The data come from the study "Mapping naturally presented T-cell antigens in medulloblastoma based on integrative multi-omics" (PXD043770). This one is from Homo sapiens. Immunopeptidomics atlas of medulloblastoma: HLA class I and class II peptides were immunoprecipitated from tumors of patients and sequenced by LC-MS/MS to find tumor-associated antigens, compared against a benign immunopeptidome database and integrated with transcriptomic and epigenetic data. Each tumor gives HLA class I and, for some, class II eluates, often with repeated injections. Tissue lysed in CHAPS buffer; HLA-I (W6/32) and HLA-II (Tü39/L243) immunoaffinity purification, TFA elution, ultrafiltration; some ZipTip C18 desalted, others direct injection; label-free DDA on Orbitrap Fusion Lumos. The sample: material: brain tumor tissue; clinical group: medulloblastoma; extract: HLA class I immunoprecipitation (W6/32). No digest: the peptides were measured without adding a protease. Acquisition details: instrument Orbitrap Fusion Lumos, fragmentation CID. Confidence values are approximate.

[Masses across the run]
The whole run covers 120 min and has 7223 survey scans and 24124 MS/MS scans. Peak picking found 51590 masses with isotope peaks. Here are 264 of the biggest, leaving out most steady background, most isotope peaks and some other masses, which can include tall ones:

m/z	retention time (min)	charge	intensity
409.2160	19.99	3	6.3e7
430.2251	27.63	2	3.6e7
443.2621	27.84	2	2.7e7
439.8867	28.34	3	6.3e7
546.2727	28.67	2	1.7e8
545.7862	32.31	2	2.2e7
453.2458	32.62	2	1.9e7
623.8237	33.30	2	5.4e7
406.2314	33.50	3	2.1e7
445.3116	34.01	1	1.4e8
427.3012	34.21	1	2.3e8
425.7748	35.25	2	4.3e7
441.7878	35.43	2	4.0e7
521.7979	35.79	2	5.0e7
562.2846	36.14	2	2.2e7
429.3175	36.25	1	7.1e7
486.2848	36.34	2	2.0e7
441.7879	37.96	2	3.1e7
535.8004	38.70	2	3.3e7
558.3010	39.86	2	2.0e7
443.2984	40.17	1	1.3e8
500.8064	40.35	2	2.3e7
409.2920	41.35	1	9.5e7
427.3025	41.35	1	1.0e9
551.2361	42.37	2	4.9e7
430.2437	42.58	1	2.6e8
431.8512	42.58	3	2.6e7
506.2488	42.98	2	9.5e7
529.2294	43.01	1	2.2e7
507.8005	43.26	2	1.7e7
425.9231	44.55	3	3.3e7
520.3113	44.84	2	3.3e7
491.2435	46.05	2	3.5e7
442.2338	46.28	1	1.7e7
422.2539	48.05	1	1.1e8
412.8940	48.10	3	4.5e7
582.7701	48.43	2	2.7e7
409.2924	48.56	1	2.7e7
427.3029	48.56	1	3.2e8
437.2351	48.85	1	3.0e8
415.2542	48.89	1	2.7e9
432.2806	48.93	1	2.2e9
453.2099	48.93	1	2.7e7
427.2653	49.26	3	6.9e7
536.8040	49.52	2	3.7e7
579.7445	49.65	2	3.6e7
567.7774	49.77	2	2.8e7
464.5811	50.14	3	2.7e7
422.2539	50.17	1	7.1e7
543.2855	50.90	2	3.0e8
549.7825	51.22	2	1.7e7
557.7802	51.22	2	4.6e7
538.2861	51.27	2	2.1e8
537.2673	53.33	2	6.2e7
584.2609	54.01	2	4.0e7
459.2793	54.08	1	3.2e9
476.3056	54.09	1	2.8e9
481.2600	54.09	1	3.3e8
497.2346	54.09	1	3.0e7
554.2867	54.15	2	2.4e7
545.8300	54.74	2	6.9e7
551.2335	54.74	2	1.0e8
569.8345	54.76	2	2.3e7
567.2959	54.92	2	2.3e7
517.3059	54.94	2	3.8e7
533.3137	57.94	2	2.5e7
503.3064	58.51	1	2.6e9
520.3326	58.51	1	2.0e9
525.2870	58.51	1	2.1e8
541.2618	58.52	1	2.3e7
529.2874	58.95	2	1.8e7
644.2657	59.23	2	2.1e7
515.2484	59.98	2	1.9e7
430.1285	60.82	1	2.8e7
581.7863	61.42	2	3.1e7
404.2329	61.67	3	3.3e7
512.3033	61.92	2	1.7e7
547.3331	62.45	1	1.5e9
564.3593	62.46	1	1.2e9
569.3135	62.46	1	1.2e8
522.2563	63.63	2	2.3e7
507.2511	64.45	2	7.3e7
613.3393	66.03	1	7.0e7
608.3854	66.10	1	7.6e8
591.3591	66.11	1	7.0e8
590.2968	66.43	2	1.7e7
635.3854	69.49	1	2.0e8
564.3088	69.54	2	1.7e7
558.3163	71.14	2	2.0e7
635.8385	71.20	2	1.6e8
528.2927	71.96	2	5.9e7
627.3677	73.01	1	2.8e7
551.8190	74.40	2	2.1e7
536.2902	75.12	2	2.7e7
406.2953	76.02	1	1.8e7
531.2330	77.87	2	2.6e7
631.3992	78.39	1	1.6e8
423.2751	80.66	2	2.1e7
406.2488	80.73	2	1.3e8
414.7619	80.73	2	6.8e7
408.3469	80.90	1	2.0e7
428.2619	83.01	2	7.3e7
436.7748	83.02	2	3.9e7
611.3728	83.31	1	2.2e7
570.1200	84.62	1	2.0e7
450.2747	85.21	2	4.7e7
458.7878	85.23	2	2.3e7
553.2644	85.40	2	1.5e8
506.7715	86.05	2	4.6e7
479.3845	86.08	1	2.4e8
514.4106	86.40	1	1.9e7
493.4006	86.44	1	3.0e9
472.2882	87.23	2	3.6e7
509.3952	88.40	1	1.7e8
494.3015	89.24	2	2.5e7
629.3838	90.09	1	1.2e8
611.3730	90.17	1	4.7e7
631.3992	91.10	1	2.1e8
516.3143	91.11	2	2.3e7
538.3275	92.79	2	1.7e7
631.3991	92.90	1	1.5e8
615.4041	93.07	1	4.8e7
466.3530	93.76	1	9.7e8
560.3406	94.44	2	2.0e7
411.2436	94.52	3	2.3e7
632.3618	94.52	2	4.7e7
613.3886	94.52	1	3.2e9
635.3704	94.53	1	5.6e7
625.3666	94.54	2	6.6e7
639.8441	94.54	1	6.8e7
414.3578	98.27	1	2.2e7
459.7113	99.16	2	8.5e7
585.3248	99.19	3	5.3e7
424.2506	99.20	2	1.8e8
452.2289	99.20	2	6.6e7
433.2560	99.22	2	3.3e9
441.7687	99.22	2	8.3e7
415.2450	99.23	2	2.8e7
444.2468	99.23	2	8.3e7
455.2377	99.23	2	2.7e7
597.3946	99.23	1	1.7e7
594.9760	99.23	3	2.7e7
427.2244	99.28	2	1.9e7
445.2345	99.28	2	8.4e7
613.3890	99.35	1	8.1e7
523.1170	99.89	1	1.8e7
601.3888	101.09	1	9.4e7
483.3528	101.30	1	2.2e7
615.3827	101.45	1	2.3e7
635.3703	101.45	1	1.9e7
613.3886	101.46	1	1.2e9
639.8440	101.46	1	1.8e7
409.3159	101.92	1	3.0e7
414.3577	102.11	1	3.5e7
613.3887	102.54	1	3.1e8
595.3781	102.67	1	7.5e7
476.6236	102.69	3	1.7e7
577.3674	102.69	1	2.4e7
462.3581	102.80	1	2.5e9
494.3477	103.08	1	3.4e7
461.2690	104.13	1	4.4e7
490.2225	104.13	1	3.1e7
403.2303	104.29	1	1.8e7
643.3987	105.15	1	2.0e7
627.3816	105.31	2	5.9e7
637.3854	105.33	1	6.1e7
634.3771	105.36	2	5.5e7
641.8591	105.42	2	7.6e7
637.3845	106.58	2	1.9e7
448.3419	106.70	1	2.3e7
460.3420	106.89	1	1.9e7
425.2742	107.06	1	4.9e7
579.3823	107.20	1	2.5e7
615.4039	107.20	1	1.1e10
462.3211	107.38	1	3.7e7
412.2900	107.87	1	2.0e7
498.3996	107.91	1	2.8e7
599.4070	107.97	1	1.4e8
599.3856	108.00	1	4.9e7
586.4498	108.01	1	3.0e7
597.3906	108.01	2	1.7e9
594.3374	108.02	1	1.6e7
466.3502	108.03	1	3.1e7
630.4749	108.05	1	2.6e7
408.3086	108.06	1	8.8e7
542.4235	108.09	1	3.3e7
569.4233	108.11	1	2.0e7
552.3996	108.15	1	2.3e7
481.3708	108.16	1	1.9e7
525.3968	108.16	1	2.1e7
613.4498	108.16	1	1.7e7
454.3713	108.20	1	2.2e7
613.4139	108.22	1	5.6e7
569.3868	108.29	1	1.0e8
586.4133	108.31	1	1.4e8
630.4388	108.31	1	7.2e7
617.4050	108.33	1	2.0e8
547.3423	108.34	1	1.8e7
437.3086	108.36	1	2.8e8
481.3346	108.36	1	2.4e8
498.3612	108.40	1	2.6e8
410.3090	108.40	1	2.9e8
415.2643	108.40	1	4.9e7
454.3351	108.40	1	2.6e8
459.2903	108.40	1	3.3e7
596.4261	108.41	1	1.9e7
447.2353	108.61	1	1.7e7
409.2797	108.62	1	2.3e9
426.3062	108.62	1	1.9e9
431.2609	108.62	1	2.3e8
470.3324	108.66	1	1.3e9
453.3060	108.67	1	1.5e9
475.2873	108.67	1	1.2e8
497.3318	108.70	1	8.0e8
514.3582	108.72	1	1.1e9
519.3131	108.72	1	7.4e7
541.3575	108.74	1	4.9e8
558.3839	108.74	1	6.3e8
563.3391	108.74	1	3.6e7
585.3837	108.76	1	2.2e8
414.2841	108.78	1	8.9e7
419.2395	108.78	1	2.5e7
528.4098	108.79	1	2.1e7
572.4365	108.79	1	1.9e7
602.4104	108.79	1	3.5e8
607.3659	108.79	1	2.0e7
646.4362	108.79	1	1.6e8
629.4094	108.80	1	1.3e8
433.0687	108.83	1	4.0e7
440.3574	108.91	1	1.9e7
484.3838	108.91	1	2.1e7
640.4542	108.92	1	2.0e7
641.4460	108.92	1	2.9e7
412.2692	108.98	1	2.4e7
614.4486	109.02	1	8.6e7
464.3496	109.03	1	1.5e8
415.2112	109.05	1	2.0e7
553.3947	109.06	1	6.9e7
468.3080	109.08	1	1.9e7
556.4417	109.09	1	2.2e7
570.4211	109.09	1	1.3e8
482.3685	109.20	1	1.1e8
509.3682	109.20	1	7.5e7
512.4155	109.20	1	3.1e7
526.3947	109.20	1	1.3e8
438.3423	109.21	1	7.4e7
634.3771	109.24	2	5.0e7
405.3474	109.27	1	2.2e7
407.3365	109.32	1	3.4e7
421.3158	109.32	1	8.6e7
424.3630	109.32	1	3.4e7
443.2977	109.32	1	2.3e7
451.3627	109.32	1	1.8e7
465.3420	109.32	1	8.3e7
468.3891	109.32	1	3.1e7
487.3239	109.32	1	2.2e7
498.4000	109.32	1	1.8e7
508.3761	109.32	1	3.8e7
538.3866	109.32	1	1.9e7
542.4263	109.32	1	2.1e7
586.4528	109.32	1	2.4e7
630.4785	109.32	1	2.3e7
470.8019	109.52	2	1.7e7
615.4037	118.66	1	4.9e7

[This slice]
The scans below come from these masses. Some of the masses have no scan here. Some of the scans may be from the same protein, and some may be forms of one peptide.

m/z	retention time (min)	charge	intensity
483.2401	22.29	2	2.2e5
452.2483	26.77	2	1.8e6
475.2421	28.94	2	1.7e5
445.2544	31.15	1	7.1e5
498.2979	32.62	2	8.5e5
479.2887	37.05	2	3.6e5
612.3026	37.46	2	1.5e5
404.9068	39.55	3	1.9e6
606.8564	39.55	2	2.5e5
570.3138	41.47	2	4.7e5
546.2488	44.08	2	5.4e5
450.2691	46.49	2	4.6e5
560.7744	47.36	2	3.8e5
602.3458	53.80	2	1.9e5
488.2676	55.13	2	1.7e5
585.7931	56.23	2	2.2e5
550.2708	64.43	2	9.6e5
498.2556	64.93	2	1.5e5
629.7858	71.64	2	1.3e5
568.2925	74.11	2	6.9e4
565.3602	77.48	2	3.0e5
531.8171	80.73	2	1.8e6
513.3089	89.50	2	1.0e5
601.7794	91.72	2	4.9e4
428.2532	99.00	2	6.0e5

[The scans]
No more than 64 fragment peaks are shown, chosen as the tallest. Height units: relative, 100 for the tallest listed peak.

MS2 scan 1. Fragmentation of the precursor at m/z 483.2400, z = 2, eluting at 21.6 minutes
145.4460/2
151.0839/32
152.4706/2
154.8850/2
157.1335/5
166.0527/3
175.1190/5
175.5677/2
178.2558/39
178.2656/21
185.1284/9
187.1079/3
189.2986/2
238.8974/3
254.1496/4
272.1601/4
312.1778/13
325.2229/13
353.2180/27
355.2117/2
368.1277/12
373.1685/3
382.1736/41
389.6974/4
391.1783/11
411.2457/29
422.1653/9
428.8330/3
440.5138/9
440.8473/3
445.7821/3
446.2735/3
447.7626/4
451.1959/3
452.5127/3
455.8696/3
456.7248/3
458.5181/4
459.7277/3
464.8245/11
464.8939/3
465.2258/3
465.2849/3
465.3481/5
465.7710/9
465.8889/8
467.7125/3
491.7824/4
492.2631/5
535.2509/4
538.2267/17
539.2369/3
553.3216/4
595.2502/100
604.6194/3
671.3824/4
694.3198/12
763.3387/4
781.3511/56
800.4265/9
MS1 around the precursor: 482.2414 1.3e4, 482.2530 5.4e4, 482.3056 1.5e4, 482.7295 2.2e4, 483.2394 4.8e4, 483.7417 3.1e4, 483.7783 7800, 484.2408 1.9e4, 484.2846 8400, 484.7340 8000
Putative peptide: IASVGSREM[Oxidation], probability 0.99
From: AP-2 complex subunit alpha-2 (AP2A2, O94973)
Peak labels:
- a_2, 157.13
- y_1, 166.05
- b_2, 185.13
- internal SV, 187.11
- b_3-H2O, 254.15
- b_3, 272.16
- b_4-H2O, 353.22
- y_7-H2O^2, 382.17
- y_7^2, 391.18
- y_3, 451.20
- y_4, 538.23
- y_5, 595.25
- b_7, 671.38
- y_6, 694.32
- y_7-H2O, 763.34
- y_7, 781.35
- b_8, 800.43

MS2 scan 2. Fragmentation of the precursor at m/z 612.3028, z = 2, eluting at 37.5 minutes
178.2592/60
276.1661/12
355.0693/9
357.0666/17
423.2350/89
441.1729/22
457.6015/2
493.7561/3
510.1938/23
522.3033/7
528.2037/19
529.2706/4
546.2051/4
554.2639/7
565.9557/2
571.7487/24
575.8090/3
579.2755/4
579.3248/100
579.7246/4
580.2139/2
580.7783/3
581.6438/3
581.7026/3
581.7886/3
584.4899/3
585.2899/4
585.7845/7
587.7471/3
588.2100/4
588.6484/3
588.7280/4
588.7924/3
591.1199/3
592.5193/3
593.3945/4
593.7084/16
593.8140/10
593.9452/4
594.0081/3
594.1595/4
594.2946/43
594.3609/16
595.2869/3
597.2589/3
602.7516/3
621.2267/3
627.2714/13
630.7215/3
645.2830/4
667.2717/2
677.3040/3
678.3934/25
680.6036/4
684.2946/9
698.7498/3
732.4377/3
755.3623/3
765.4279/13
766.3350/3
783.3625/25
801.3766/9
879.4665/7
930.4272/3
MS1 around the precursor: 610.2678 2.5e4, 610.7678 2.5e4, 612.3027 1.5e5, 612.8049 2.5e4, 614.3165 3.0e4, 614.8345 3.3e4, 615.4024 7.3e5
Putative peptide: ESQNSVGVFTR, probability 0.99
From: Spermine oxidase (SMOX, Q9NWM0)
Peak labels:
- y_2, 276.17
- y_3, 423.24
- b_4-H2O, 441.17
- y_4, 522.30
- b_5-H2O, 528.20
- y_5, 579.32
- b_6-H2O, 627.27
- b_6, 645.28
- y_6, 678.39
- b_7-H2O, 684.29
- y_7, 765.43
- b_8-H2O, 783.36
- b_8, 801.38
- y_8, 879.47
- b_9-H2O, 930.43

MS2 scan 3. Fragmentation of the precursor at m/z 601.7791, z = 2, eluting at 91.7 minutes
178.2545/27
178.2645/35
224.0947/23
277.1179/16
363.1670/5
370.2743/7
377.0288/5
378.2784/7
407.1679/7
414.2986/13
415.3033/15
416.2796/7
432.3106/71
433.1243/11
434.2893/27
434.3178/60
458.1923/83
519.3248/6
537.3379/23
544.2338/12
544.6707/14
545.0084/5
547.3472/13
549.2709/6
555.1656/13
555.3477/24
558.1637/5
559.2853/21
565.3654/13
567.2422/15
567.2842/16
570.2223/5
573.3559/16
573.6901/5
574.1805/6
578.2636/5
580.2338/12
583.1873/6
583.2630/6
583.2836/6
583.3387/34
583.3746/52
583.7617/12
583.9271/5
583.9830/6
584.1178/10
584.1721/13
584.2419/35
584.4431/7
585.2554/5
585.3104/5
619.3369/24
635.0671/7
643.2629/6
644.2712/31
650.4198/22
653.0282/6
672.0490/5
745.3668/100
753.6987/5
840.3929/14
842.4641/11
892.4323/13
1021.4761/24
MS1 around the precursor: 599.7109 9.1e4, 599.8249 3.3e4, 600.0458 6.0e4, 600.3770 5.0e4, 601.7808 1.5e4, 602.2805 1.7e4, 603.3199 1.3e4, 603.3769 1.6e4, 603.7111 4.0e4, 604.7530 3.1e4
Putative peptide: NTFPVWFEY, probability 0.99
From: BTB/POZ domain-containing protein 3 (BTBD3, Q9Y2F9)
Peak labels:
- b_3, 363.17
- y_3, 458.19
- b_5, 559.29
- y_4, 644.27
- b_6, 745.37
- y_6, 840.39
- b_7, 892.43
- b_8, 1021.48

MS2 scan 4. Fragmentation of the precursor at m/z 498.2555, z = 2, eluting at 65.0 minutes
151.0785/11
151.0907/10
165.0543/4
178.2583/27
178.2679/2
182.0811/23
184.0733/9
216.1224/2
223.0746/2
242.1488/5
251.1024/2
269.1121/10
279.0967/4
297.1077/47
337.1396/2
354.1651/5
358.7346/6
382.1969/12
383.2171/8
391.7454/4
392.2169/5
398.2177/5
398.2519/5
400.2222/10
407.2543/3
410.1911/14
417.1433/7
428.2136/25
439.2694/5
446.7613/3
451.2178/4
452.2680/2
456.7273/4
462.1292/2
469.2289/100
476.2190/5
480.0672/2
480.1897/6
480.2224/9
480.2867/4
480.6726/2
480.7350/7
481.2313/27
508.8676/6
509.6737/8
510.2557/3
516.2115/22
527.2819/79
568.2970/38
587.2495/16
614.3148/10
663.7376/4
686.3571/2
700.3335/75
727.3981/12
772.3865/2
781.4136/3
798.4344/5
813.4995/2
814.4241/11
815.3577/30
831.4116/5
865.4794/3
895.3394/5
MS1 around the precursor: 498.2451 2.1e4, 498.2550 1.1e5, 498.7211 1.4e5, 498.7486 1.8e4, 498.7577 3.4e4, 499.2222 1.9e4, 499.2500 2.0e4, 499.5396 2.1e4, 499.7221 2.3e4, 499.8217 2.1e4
Putative peptide: GELQVSLSY, probability 0.99
From: Synaptotagmin-11 (SYT11, Q9BT88)
Peak labels:
- y_1, 182.08
- internal LQ, 242.15
- y_2-H2O, 251.10
- y_2, 269.11
- y_3, 382.20
- b_4, 428.21
- y_4-H2O, 451.22
- y_4, 469.23
- b_5-NH3, 510.26
- b_5, 527.28
- y_5, 568.30
- b_6, 614.31
- b_7, 727.40
- b_8, 814.42

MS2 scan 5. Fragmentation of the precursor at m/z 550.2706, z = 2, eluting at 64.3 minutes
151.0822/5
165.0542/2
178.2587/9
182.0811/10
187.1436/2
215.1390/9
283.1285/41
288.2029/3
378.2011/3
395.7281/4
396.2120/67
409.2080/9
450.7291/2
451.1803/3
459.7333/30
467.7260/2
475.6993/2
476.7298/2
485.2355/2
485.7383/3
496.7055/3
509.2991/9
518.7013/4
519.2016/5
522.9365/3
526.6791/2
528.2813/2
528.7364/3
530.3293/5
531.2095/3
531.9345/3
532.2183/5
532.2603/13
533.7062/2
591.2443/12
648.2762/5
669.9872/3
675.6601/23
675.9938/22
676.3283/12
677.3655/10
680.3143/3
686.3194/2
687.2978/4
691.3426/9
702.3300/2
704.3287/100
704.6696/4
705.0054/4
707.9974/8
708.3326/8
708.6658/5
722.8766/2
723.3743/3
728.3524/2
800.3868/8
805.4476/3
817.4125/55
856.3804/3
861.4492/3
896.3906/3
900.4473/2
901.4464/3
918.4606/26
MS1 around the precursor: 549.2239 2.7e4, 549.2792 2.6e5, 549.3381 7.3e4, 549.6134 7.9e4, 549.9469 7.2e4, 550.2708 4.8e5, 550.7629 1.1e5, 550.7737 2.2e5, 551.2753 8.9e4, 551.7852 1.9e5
Putative peptide: unassigned
Some peaks fit a peptide that may have been co-isolated: M[Oxidation]ESNLIITY (2+), giving y_1 182.08, y_2 283.13, y_3 396.21, y_4 509.30, b_5 591.24, b_6 704.33, b_7 817.41, b_8 918.46

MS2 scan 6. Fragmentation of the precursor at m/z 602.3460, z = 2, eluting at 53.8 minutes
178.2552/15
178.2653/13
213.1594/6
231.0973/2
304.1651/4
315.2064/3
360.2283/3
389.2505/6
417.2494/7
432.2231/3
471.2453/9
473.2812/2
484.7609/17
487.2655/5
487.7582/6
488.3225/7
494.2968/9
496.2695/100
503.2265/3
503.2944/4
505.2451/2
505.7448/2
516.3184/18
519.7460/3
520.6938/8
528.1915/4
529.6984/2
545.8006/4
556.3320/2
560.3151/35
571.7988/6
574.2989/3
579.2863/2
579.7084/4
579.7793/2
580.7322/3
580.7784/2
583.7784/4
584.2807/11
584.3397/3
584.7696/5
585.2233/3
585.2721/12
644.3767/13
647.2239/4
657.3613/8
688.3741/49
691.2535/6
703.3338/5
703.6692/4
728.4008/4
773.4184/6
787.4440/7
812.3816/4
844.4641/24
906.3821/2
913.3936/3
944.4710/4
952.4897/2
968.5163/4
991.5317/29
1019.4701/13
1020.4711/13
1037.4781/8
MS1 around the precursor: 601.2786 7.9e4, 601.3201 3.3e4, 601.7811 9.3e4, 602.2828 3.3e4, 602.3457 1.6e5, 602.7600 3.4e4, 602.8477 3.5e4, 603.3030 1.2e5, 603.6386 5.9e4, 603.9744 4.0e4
Putative peptide: LVFGVQGNTLR, probability 0.99
From: Mitochondrial basic amino acids transporter (SLC25A29, Q8N8R3)
Peak labels:
- b_2, 213.16
- internal VFG, 304.17
- b_3, 360.23
- y_3, 389.25
- b_4, 417.25
- internal FGVQ, 432.22
- y_9-H2O^2, 487.27
- y_9-NH3^2, 487.76
- a_5, 488.32
- y_9^2, 496.27
- y_4, 503.29
- b_5, 516.32
- y_10^2, 545.80
- y_5, 560.32
- b_6, 644.38
- y_6, 688.37
- y_7, 787.44
- y_8, 844.46
- y_9, 991.53

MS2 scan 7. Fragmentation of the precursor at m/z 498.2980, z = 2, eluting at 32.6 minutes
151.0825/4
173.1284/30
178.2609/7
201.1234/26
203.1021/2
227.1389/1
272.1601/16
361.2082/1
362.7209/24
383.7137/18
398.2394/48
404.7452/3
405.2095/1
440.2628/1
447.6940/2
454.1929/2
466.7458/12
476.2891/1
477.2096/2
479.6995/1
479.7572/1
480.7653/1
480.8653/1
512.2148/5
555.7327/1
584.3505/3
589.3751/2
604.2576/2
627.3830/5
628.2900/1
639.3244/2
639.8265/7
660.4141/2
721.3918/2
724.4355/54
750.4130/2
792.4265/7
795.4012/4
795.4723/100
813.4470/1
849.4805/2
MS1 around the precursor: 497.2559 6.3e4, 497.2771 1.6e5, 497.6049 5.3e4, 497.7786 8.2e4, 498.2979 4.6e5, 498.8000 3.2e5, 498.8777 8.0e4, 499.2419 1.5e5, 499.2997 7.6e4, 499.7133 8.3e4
Putative peptide: TVAPPQGVVK, probability 0.99
From: Zinc finger and BTB domain-containing protein 12 (ZBTB12, Q9Y330)
Peak labels:
- a_2, 173.13
- b_2, 201.12
- b_3, 272.16
- y_7^2, 362.72
- y_8^2, 398.24
- y_6, 627.38
- y_7, 724.44
- b_8, 750.41
- y_8, 795.47
- b_9, 849.48

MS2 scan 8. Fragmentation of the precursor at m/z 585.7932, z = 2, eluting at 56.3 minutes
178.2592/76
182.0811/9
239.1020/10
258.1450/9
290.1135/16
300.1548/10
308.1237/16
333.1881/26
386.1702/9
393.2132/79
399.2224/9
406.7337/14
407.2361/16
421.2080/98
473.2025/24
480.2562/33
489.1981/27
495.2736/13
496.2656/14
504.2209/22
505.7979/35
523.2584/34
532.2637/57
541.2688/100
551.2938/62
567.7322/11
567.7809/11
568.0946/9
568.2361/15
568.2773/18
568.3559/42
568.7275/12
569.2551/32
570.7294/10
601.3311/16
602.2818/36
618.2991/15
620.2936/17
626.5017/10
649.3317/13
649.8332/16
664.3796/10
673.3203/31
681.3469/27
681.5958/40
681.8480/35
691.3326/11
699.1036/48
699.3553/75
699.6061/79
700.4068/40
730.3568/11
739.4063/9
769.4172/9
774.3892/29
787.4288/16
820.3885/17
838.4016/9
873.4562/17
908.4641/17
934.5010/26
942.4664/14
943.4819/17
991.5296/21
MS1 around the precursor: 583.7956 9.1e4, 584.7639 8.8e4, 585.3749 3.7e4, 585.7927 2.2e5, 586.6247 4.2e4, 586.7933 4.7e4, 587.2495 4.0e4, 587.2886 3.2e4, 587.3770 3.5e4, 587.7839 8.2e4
Putative peptide: EVYDIAFSRA, probability 0.99
From: DDB1- and CUL4-associated factor 7 (DCAF7, P61962)
Peak labels:
- internal DIA, 300.15
- y_3, 333.19
- y_4, 480.26
- b_4-H2O, 489.20
- b_9-H2O^2, 532.26
- b_9^2, 541.27
- y_5, 551.29
- b_5-H2O, 602.28
- b_5, 620.29
- y_6, 664.38
- b_6-H2O, 673.32
- b_6, 691.33
- b_7-H2O, 820.39
- b_7, 838.40
- y_8, 942.47

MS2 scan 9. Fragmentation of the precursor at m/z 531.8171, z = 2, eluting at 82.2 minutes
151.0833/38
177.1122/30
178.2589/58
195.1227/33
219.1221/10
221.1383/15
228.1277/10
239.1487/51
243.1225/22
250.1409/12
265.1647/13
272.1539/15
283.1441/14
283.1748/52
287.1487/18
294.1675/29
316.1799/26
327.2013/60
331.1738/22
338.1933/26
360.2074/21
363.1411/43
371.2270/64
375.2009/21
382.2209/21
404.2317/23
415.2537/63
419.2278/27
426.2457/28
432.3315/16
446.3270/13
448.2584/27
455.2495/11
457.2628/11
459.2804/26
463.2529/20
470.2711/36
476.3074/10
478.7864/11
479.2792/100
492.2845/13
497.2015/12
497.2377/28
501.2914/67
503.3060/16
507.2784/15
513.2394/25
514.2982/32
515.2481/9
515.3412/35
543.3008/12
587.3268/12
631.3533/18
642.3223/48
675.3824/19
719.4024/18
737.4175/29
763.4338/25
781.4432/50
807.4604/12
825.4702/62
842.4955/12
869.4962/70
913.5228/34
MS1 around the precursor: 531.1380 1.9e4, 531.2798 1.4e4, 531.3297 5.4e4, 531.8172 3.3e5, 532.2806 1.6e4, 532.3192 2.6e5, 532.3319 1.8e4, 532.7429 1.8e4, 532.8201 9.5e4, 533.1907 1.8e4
Putative peptide: no confident match

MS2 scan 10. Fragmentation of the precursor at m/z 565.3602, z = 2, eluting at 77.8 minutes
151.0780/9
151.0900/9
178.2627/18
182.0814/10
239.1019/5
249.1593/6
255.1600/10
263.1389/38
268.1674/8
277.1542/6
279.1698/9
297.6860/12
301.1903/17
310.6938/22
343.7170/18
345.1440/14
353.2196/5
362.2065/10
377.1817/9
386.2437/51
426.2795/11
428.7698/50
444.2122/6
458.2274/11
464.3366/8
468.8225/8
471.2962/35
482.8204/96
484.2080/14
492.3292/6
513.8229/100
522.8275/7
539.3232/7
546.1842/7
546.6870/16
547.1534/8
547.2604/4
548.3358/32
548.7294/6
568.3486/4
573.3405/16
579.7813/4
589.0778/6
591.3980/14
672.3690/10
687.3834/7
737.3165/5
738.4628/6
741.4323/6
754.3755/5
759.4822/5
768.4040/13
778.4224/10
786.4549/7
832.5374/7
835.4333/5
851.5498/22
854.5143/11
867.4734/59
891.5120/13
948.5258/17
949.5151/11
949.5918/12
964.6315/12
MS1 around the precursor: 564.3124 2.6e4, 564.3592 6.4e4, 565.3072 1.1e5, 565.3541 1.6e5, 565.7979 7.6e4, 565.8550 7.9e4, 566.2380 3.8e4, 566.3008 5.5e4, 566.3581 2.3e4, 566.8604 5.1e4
Putative peptide: KLLHVFLLF, probability 0.98
From: Complement factor I (CFI, P05156)
Peak labels:
- y_2, 279.17
- b_7^2, 426.28
- a_4, 464.34
- b_8^2, 482.82
- b_4, 492.33
- y_4, 539.32
- b_5, 591.40
- b_6, 738.46
- b_7, 851.55
- b_8, 964.63

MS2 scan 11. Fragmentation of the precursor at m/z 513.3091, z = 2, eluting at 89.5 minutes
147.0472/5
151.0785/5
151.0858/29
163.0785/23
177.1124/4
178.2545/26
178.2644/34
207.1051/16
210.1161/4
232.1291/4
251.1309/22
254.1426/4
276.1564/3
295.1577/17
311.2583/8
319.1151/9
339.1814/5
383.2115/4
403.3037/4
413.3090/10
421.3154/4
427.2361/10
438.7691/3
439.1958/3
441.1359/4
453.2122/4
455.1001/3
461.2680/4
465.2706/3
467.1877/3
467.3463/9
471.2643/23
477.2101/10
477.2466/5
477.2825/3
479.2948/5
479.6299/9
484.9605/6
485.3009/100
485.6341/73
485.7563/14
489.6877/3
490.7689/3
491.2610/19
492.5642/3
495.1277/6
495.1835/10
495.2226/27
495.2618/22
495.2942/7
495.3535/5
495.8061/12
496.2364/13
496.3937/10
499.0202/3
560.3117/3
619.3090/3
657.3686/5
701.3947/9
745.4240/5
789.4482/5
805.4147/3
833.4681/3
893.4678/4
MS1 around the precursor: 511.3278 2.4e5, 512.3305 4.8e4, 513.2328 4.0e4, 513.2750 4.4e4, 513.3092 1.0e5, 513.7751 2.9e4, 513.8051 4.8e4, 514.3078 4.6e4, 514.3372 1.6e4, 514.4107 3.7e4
Putative peptide: no confident match

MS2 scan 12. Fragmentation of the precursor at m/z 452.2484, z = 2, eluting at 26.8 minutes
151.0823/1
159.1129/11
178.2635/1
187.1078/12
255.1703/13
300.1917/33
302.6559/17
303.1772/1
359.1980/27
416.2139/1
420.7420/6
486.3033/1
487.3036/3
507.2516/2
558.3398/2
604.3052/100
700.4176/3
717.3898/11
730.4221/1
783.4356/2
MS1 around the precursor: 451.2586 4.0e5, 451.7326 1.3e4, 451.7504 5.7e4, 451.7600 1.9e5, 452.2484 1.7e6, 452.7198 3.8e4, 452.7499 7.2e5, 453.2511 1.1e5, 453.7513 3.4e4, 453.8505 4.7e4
Putative peptide: SVIPGSTSR, probability 0.90
From: Calcium/calmodulin-dependent protein kinase kinase 1 (CAMKK1, Q8N5S9)
Peak labels:
- a_2, 159.11
- b_2, 187.11
- b_3, 300.19
- y_6^2, 302.66
- y_7^2, 359.20
- y_5, 507.25
- y_6, 604.31
- y_7, 717.39

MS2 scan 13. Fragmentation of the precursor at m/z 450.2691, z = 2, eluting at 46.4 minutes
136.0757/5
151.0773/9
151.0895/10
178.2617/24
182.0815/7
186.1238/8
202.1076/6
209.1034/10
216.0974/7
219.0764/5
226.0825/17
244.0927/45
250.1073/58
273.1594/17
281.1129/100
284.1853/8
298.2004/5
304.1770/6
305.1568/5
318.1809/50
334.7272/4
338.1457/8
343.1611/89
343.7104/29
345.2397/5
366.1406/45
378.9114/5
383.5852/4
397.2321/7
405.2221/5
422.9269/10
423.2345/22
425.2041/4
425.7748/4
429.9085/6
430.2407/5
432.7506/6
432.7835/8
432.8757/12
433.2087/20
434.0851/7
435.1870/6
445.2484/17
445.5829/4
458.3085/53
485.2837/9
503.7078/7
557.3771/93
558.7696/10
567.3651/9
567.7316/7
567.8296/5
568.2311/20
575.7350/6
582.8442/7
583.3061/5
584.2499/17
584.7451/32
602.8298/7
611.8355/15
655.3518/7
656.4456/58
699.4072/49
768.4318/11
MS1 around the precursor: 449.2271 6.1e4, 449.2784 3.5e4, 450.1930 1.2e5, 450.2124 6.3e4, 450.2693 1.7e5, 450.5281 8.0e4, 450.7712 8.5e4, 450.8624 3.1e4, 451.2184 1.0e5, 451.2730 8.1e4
Putative peptide: NEVVGRLI, probability 0.99
From: Synaptotagmin-11 (SYT11, Q9BT88)
Peak labels:
- a_2, 216.10
- b_2-H2O, 226.08
- b_2, 244.09
- b_3, 343.16
- b_4-NH3, 425.20
- y_4, 458.31
- y_5, 557.38
- b_6, 655.35
- y_6, 656.45
- b_7, 768.43

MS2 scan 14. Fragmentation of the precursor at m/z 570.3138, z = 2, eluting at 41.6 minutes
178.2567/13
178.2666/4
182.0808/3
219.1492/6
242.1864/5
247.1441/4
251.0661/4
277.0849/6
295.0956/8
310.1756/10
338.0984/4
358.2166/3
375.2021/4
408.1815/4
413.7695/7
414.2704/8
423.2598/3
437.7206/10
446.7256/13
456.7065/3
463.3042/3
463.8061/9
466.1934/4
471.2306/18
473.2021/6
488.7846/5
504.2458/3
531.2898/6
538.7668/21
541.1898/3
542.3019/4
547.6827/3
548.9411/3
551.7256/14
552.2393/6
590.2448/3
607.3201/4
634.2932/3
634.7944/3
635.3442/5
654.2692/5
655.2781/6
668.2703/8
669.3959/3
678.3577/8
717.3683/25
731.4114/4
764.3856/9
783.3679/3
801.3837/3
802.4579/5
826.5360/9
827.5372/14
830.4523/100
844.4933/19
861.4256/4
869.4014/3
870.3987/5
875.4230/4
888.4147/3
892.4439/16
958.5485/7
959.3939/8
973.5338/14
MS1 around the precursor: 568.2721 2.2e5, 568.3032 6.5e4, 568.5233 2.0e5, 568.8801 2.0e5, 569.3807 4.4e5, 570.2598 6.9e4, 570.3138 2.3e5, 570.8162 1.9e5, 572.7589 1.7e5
Putative peptide: RNAEVFLKY, probability 0.95
From: Kalirin (KALRN, O60229)
Peak labels:
- y_1, 182.08
- y_2, 310.18
- y_3, 423.26
- b_4, 471.23
- y_5, 669.40
- b_6, 717.37
- a_7, 802.46
- b_7, 830.45
- b_8, 958.55
Likely interfering peptide: FVQEKVLEM[Oxidation] (2+), giving b_2 247.14, y_2 295.10, b_3 375.20, y_3 408.18, b_4 504.25, y_5 635.34, b_6 731.41, y_6 764.39, b_7 844.49, y_7 892.44, b_8 973.53

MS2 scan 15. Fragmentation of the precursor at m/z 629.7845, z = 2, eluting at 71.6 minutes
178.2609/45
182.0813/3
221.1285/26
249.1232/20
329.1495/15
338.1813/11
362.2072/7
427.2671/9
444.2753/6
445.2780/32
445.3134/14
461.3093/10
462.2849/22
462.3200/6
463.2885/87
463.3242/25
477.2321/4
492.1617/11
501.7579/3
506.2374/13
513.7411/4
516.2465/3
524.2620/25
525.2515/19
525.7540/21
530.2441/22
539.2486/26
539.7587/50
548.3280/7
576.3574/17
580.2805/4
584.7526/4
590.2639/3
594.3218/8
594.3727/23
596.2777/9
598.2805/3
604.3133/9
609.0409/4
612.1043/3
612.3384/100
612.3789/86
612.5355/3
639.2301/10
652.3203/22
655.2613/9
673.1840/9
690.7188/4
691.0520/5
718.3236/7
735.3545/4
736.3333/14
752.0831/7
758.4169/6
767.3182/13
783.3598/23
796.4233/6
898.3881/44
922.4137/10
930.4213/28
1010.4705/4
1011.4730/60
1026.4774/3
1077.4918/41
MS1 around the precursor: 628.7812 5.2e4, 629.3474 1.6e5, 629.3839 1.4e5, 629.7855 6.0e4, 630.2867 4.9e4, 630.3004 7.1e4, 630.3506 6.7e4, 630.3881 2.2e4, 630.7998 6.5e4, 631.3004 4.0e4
Putative peptide: MTFQM[Oxidation]KFFY, probability 0.65; M[Oxidation]TFQMKFFY, probability 0.35
Same sequence; the site is what is uncertain.
From: Translocating chain-associated membrane protein 1-like 1 (TRAM1L1, Q8N609) (or a close relative)
Peak labels (best match):
- y_1, 182.08
- y_2, 329.15
- y_7^2, 513.74
- b_8-H2O^2, 530.24
- b_8^2, 539.25
- y_4, 604.31
- b_5, 655.26
- b_6, 783.36
- b_7, 930.42
- y_7, 1026.48
- b_8, 1077.49
Likely interfering peptide: TFIDMQWRY (2+), giving b_2 249.12, y_2 338.18, b_3 362.21, b_4 477.23, y_3 524.26, y_4 652.32, b_6 736.33, y_6 898.39, b_7 922.41, y_7 1011.47

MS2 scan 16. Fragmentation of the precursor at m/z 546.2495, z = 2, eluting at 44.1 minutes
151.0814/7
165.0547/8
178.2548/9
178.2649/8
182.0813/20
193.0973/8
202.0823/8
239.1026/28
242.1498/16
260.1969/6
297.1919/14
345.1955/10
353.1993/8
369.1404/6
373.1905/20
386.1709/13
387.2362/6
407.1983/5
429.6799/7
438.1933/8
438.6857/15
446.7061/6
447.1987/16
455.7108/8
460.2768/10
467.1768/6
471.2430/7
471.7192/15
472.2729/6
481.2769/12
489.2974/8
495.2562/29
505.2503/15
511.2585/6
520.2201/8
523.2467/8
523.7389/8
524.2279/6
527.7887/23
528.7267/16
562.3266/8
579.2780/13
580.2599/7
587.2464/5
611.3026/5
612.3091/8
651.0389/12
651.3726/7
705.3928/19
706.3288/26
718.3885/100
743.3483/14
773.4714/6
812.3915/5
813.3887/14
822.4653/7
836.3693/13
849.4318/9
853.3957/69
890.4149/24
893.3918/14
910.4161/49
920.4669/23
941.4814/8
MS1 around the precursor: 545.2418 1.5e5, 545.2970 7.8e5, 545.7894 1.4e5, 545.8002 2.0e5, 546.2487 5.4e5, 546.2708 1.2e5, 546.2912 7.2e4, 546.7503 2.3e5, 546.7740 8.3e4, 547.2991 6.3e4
Putative peptide: SNFRSNFGY, probability 0.99
From: Proteasome subunit alpha type-3 (PSMA3, P25788)
Peak labels:
- y_1, 182.08
- b_2, 202.08
- y_2, 239.10
- y_3, 386.17
- b_8-H2O^2, 446.71
- b_8-NH3^2, 447.20
- b_8^2, 455.71
- b_4, 505.25
- y_5, 587.25
- b_6, 706.33
- y_6, 743.35
- b_7-NH3, 836.37
- b_7, 853.40
- y_7, 890.41
- b_8-NH3, 893.39
- b_8, 910.42
Likely interfering peptide: VAAMPRPVSY (2+), giving b_3 242.15, b_4 373.19, y_6 718.39, b_8 822.47, y_7 849.43, y_8 920.47

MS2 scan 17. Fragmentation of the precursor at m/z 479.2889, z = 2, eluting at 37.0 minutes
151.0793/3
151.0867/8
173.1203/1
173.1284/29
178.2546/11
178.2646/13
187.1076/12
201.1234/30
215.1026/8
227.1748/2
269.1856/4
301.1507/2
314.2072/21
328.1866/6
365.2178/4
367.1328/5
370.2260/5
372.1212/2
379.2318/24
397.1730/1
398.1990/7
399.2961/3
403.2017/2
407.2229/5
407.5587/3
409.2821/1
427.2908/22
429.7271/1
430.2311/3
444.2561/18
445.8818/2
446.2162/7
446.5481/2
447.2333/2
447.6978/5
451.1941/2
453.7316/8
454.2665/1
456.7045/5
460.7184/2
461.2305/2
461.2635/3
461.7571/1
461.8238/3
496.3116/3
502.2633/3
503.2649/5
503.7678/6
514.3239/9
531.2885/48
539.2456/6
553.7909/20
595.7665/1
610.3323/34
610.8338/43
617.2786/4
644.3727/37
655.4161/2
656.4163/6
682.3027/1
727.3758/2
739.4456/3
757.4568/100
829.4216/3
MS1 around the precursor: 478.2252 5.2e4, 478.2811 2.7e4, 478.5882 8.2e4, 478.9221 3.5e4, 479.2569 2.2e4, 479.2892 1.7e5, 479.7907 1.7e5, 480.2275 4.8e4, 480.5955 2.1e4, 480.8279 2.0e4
Putative peptide: TVILSPTAR, probability 0.98
From: SPRY domain-containing protein 3 (SPRYD3, Q8NCJ5)
Peak labels:
- a_2, 173.13
- b_2, 201.12
- internal IL, 227.17
- b_3, 314.21
- y_7-H2O^2, 370.23
- y_7^2, 379.23
- a_4, 399.30
- b_4-H2O, 409.28
- b_4, 427.29
- y_4, 444.26
- b_5-H2O, 496.31
- b_5, 514.32
- y_5, 531.29
- y_6, 644.37
- y_7-H2O, 739.45
- y_7, 757.46

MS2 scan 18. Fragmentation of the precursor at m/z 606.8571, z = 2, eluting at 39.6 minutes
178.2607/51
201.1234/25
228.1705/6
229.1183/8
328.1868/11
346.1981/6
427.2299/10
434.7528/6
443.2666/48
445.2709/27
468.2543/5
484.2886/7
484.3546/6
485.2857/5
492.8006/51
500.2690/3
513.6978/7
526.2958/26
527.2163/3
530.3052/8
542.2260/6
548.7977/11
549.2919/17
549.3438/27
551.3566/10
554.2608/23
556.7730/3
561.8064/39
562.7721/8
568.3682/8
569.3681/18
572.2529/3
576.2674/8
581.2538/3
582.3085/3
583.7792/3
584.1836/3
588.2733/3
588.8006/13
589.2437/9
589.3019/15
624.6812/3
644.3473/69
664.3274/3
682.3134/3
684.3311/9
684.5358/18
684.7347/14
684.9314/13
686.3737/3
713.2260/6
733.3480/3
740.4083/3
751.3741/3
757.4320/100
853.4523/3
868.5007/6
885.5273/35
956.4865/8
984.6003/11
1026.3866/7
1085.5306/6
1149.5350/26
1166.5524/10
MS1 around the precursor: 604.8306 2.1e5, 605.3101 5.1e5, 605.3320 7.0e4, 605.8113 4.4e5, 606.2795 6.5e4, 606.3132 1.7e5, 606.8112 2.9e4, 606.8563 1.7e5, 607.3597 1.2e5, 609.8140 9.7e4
Putative peptide: DIVKINNQLR, probability 0.99
From: DNA-directed RNA polymerase II subunit RPB1 (POLR2A, P24928)
Peak labels:
- a_2, 201.12
- internal VK, 228.17
- b_2, 229.12
- b_3, 328.19
- y_7-NH3^2, 434.75
- y_7^2, 443.27
- y_8-NH3^2, 484.29
- y_8^2, 492.80
- y_4, 530.31
- y_9^2, 549.34
- b_5-H2O, 551.36
- b_5, 569.37
- y_5, 644.35
- y_6-NH3, 740.41
- y_6, 757.43
- y_7-NH3, 868.50
- y_7, 885.53
- y_8, 984.60

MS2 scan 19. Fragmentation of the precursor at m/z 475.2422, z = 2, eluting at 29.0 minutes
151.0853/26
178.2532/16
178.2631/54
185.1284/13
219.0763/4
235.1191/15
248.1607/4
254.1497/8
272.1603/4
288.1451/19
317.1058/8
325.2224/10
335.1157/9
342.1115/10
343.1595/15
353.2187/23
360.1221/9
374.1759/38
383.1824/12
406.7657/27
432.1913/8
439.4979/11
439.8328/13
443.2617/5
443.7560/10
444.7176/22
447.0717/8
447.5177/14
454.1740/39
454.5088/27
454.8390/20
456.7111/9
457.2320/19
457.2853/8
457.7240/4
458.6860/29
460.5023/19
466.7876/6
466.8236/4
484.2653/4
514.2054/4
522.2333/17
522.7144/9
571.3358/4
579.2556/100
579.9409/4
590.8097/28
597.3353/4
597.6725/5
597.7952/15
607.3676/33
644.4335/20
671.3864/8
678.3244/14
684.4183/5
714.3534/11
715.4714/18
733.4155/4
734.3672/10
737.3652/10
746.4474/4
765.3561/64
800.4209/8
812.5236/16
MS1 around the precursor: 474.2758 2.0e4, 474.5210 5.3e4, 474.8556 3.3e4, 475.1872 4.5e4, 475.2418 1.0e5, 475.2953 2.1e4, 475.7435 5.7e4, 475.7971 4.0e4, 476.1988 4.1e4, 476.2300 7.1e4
Compared with scan 1, this peptide measures about 16.00 Da lighter. Shared peaks include that scan's b_2, b_3, b_7 and b_8. Shifted by that mass, divided by the ion's charge: scan 1's y_4 to 522.23, y_5 to 579.26, y_6 to 678.32, y_7 to 765.36, y_7^2 to 383.18.
Putative peptide: IASVGSREM, probability 0.99
From: AP-2 complex subunit alpha-2 (AP2A2, O94973)
Peak labels:
- b_2, 185.13
- b_3-H2O, 254.15
- b_3, 272.16
- b_4-H2O, 353.22
- y_7-H2O^2, 374.18
- y_7^2, 383.18
- y_4, 522.23
- y_5, 579.26
- b_7, 671.39
- y_6, 678.32
- y_7, 765.36
- b_8, 800.42

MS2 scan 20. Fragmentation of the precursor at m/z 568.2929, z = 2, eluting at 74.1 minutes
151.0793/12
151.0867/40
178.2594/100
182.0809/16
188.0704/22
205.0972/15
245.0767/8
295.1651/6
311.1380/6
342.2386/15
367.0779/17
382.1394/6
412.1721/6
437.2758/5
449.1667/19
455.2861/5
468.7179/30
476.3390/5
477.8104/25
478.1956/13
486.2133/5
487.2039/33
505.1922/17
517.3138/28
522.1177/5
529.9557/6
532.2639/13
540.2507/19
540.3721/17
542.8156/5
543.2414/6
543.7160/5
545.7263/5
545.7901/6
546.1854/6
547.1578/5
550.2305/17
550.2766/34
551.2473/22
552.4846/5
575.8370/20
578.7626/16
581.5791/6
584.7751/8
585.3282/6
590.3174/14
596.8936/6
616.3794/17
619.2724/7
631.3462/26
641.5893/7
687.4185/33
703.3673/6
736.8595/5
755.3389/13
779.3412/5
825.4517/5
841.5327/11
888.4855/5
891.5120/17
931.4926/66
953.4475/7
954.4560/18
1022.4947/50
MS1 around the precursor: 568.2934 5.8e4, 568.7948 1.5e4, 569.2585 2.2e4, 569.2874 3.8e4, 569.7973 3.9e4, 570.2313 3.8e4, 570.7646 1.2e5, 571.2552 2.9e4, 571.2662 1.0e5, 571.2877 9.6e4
Putative peptide: DEGFAVKALW, probability 0.99
From: Glucose-fructose oxidoreductase domain-containing protein 1 (GFOD1, Q9NXC2)
Peak labels:
- y_1, 205.10
- b_2, 245.08
- b_4, 449.17
- y_4, 517.31
- y_5, 616.38
- b_6, 619.27
- y_6, 687.42
- y_8, 891.51
- b_9, 931.49

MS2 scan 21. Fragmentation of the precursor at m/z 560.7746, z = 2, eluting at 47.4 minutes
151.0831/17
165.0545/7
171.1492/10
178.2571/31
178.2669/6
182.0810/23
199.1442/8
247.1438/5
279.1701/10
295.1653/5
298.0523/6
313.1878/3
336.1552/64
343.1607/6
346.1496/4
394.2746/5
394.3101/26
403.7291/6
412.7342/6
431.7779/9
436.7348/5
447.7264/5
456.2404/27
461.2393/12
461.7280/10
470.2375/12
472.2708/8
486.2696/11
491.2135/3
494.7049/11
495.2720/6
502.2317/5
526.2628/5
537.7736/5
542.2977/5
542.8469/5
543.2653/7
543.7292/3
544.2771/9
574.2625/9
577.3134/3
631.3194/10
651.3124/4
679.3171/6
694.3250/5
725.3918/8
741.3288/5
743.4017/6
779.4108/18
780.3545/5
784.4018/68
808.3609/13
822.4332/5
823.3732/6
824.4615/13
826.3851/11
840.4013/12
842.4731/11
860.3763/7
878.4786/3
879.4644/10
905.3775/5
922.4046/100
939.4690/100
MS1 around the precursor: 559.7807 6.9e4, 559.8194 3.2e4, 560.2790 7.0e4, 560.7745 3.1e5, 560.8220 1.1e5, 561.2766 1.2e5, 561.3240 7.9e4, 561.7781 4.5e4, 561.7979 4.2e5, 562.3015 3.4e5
Putative peptide: VVNNDHFLY, probability 0.99
From: Rho GTPase-activating protein 35 (ARHGAP35, Q9NRY4) (or a close relative)
Peak labels:
- a_2, 171.15
- y_1, 182.08
- b_2, 199.14
- y_2, 295.17
- b_3, 313.19
- b_8-NH3^2, 461.73
- b_8^2, 470.24
- y_8-H2O^2, 502.23
- b_6, 679.32
- y_5, 694.33
- y_6, 808.36
- b_7, 826.39
- y_7-NH3, 905.38
- y_7, 922.40
- b_8, 939.47

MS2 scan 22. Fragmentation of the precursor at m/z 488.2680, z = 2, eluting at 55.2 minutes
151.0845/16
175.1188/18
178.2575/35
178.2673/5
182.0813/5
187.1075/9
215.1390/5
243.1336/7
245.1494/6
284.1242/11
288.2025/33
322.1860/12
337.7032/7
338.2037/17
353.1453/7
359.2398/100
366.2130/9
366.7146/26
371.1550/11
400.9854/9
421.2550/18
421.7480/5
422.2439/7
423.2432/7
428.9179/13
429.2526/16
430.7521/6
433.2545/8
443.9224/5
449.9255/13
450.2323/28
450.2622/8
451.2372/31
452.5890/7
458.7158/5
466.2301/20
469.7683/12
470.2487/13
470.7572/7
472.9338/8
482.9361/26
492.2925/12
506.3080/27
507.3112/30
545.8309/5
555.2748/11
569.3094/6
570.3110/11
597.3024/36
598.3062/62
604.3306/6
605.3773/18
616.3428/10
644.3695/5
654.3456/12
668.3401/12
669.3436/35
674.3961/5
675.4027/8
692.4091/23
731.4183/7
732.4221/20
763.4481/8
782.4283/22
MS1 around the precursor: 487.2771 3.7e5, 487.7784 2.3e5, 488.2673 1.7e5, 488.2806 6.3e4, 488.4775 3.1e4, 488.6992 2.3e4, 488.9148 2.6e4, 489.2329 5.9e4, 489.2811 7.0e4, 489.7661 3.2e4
Putative peptide: DPASLAVFR, probability 0.99
From: Vitamin K-dependent gamma-carboxylase (GGCX, P38435)
Peak labels:
- y_1, 175.12
- b_3, 284.12
- y_2, 322.19
- y_6-H2O^2, 337.70
- b_4-H2O, 353.15
- b_4, 371.16
- y_3, 421.26
- y_8-H2O^2, 421.75
- y_8-NH3^2, 422.24
- y_8^2, 430.75
- b_5-H2O, 466.23
- y_4, 492.29
- b_6, 555.27
- y_5, 605.38
- b_7, 654.35
- y_6-H2O, 674.40
- y_6, 692.41
- y_7, 763.45

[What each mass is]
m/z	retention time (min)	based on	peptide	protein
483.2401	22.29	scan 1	IASVGSREM[Oxidation]	AP2A2
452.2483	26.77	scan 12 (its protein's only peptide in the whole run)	SVIPGSTSR	CAMKK1 (rests on one peptide)
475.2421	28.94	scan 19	IASVGSREM	AP2A2
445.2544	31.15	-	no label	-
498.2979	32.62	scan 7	TVAPPQGVVK	ZBTB12
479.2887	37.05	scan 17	TVILSPTAR	SPRYD3
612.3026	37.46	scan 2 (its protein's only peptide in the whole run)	ESQNSVGVFTR	SMOX (rests on one peptide)
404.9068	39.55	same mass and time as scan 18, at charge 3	DIVKINNQLR	POLR2A
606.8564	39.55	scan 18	DIVKINNQLR	POLR2A
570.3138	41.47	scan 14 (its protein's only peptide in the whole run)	RNAEVFLKY	KALRN (rests on one peptide)
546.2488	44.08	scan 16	SNFRSNFGY	PSMA3
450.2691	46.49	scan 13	NEVVGRLI	SYT11
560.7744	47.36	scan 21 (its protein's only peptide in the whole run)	VVNNDHFLY	ARHGAP35 (or a close relative) (rests on one peptide)
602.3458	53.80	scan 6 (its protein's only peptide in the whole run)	LVFGVQGNTLR	SLC25A29 (rests on one peptide)
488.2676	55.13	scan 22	DPASLAVFR	GGCX
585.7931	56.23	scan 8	EVYDIAFSRA	DCAF7
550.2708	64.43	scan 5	no label	-
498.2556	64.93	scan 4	GELQVSLSY	SYT11
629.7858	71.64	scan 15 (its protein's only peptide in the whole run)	MTFQM[Oxidation]KFFY (site uncertain)	TRAM1L1 (or a close relative) (rests on one peptide)
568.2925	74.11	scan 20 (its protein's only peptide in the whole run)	DEGFAVKALW	GFOD1 (rests on one peptide)
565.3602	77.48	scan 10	KLLHVFLLF	CFI
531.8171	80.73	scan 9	no label	-
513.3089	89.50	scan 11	no label	-
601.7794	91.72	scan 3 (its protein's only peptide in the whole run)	NTFPVWFEY	BTBD3 (rests on one peptide)
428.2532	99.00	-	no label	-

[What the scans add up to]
- Scans 4 and 13: 2 peptides of Synaptotagmin-11 (SYT11, Q9BT88). These scans cover residues 293-301 and 390-397 of its 431 residues.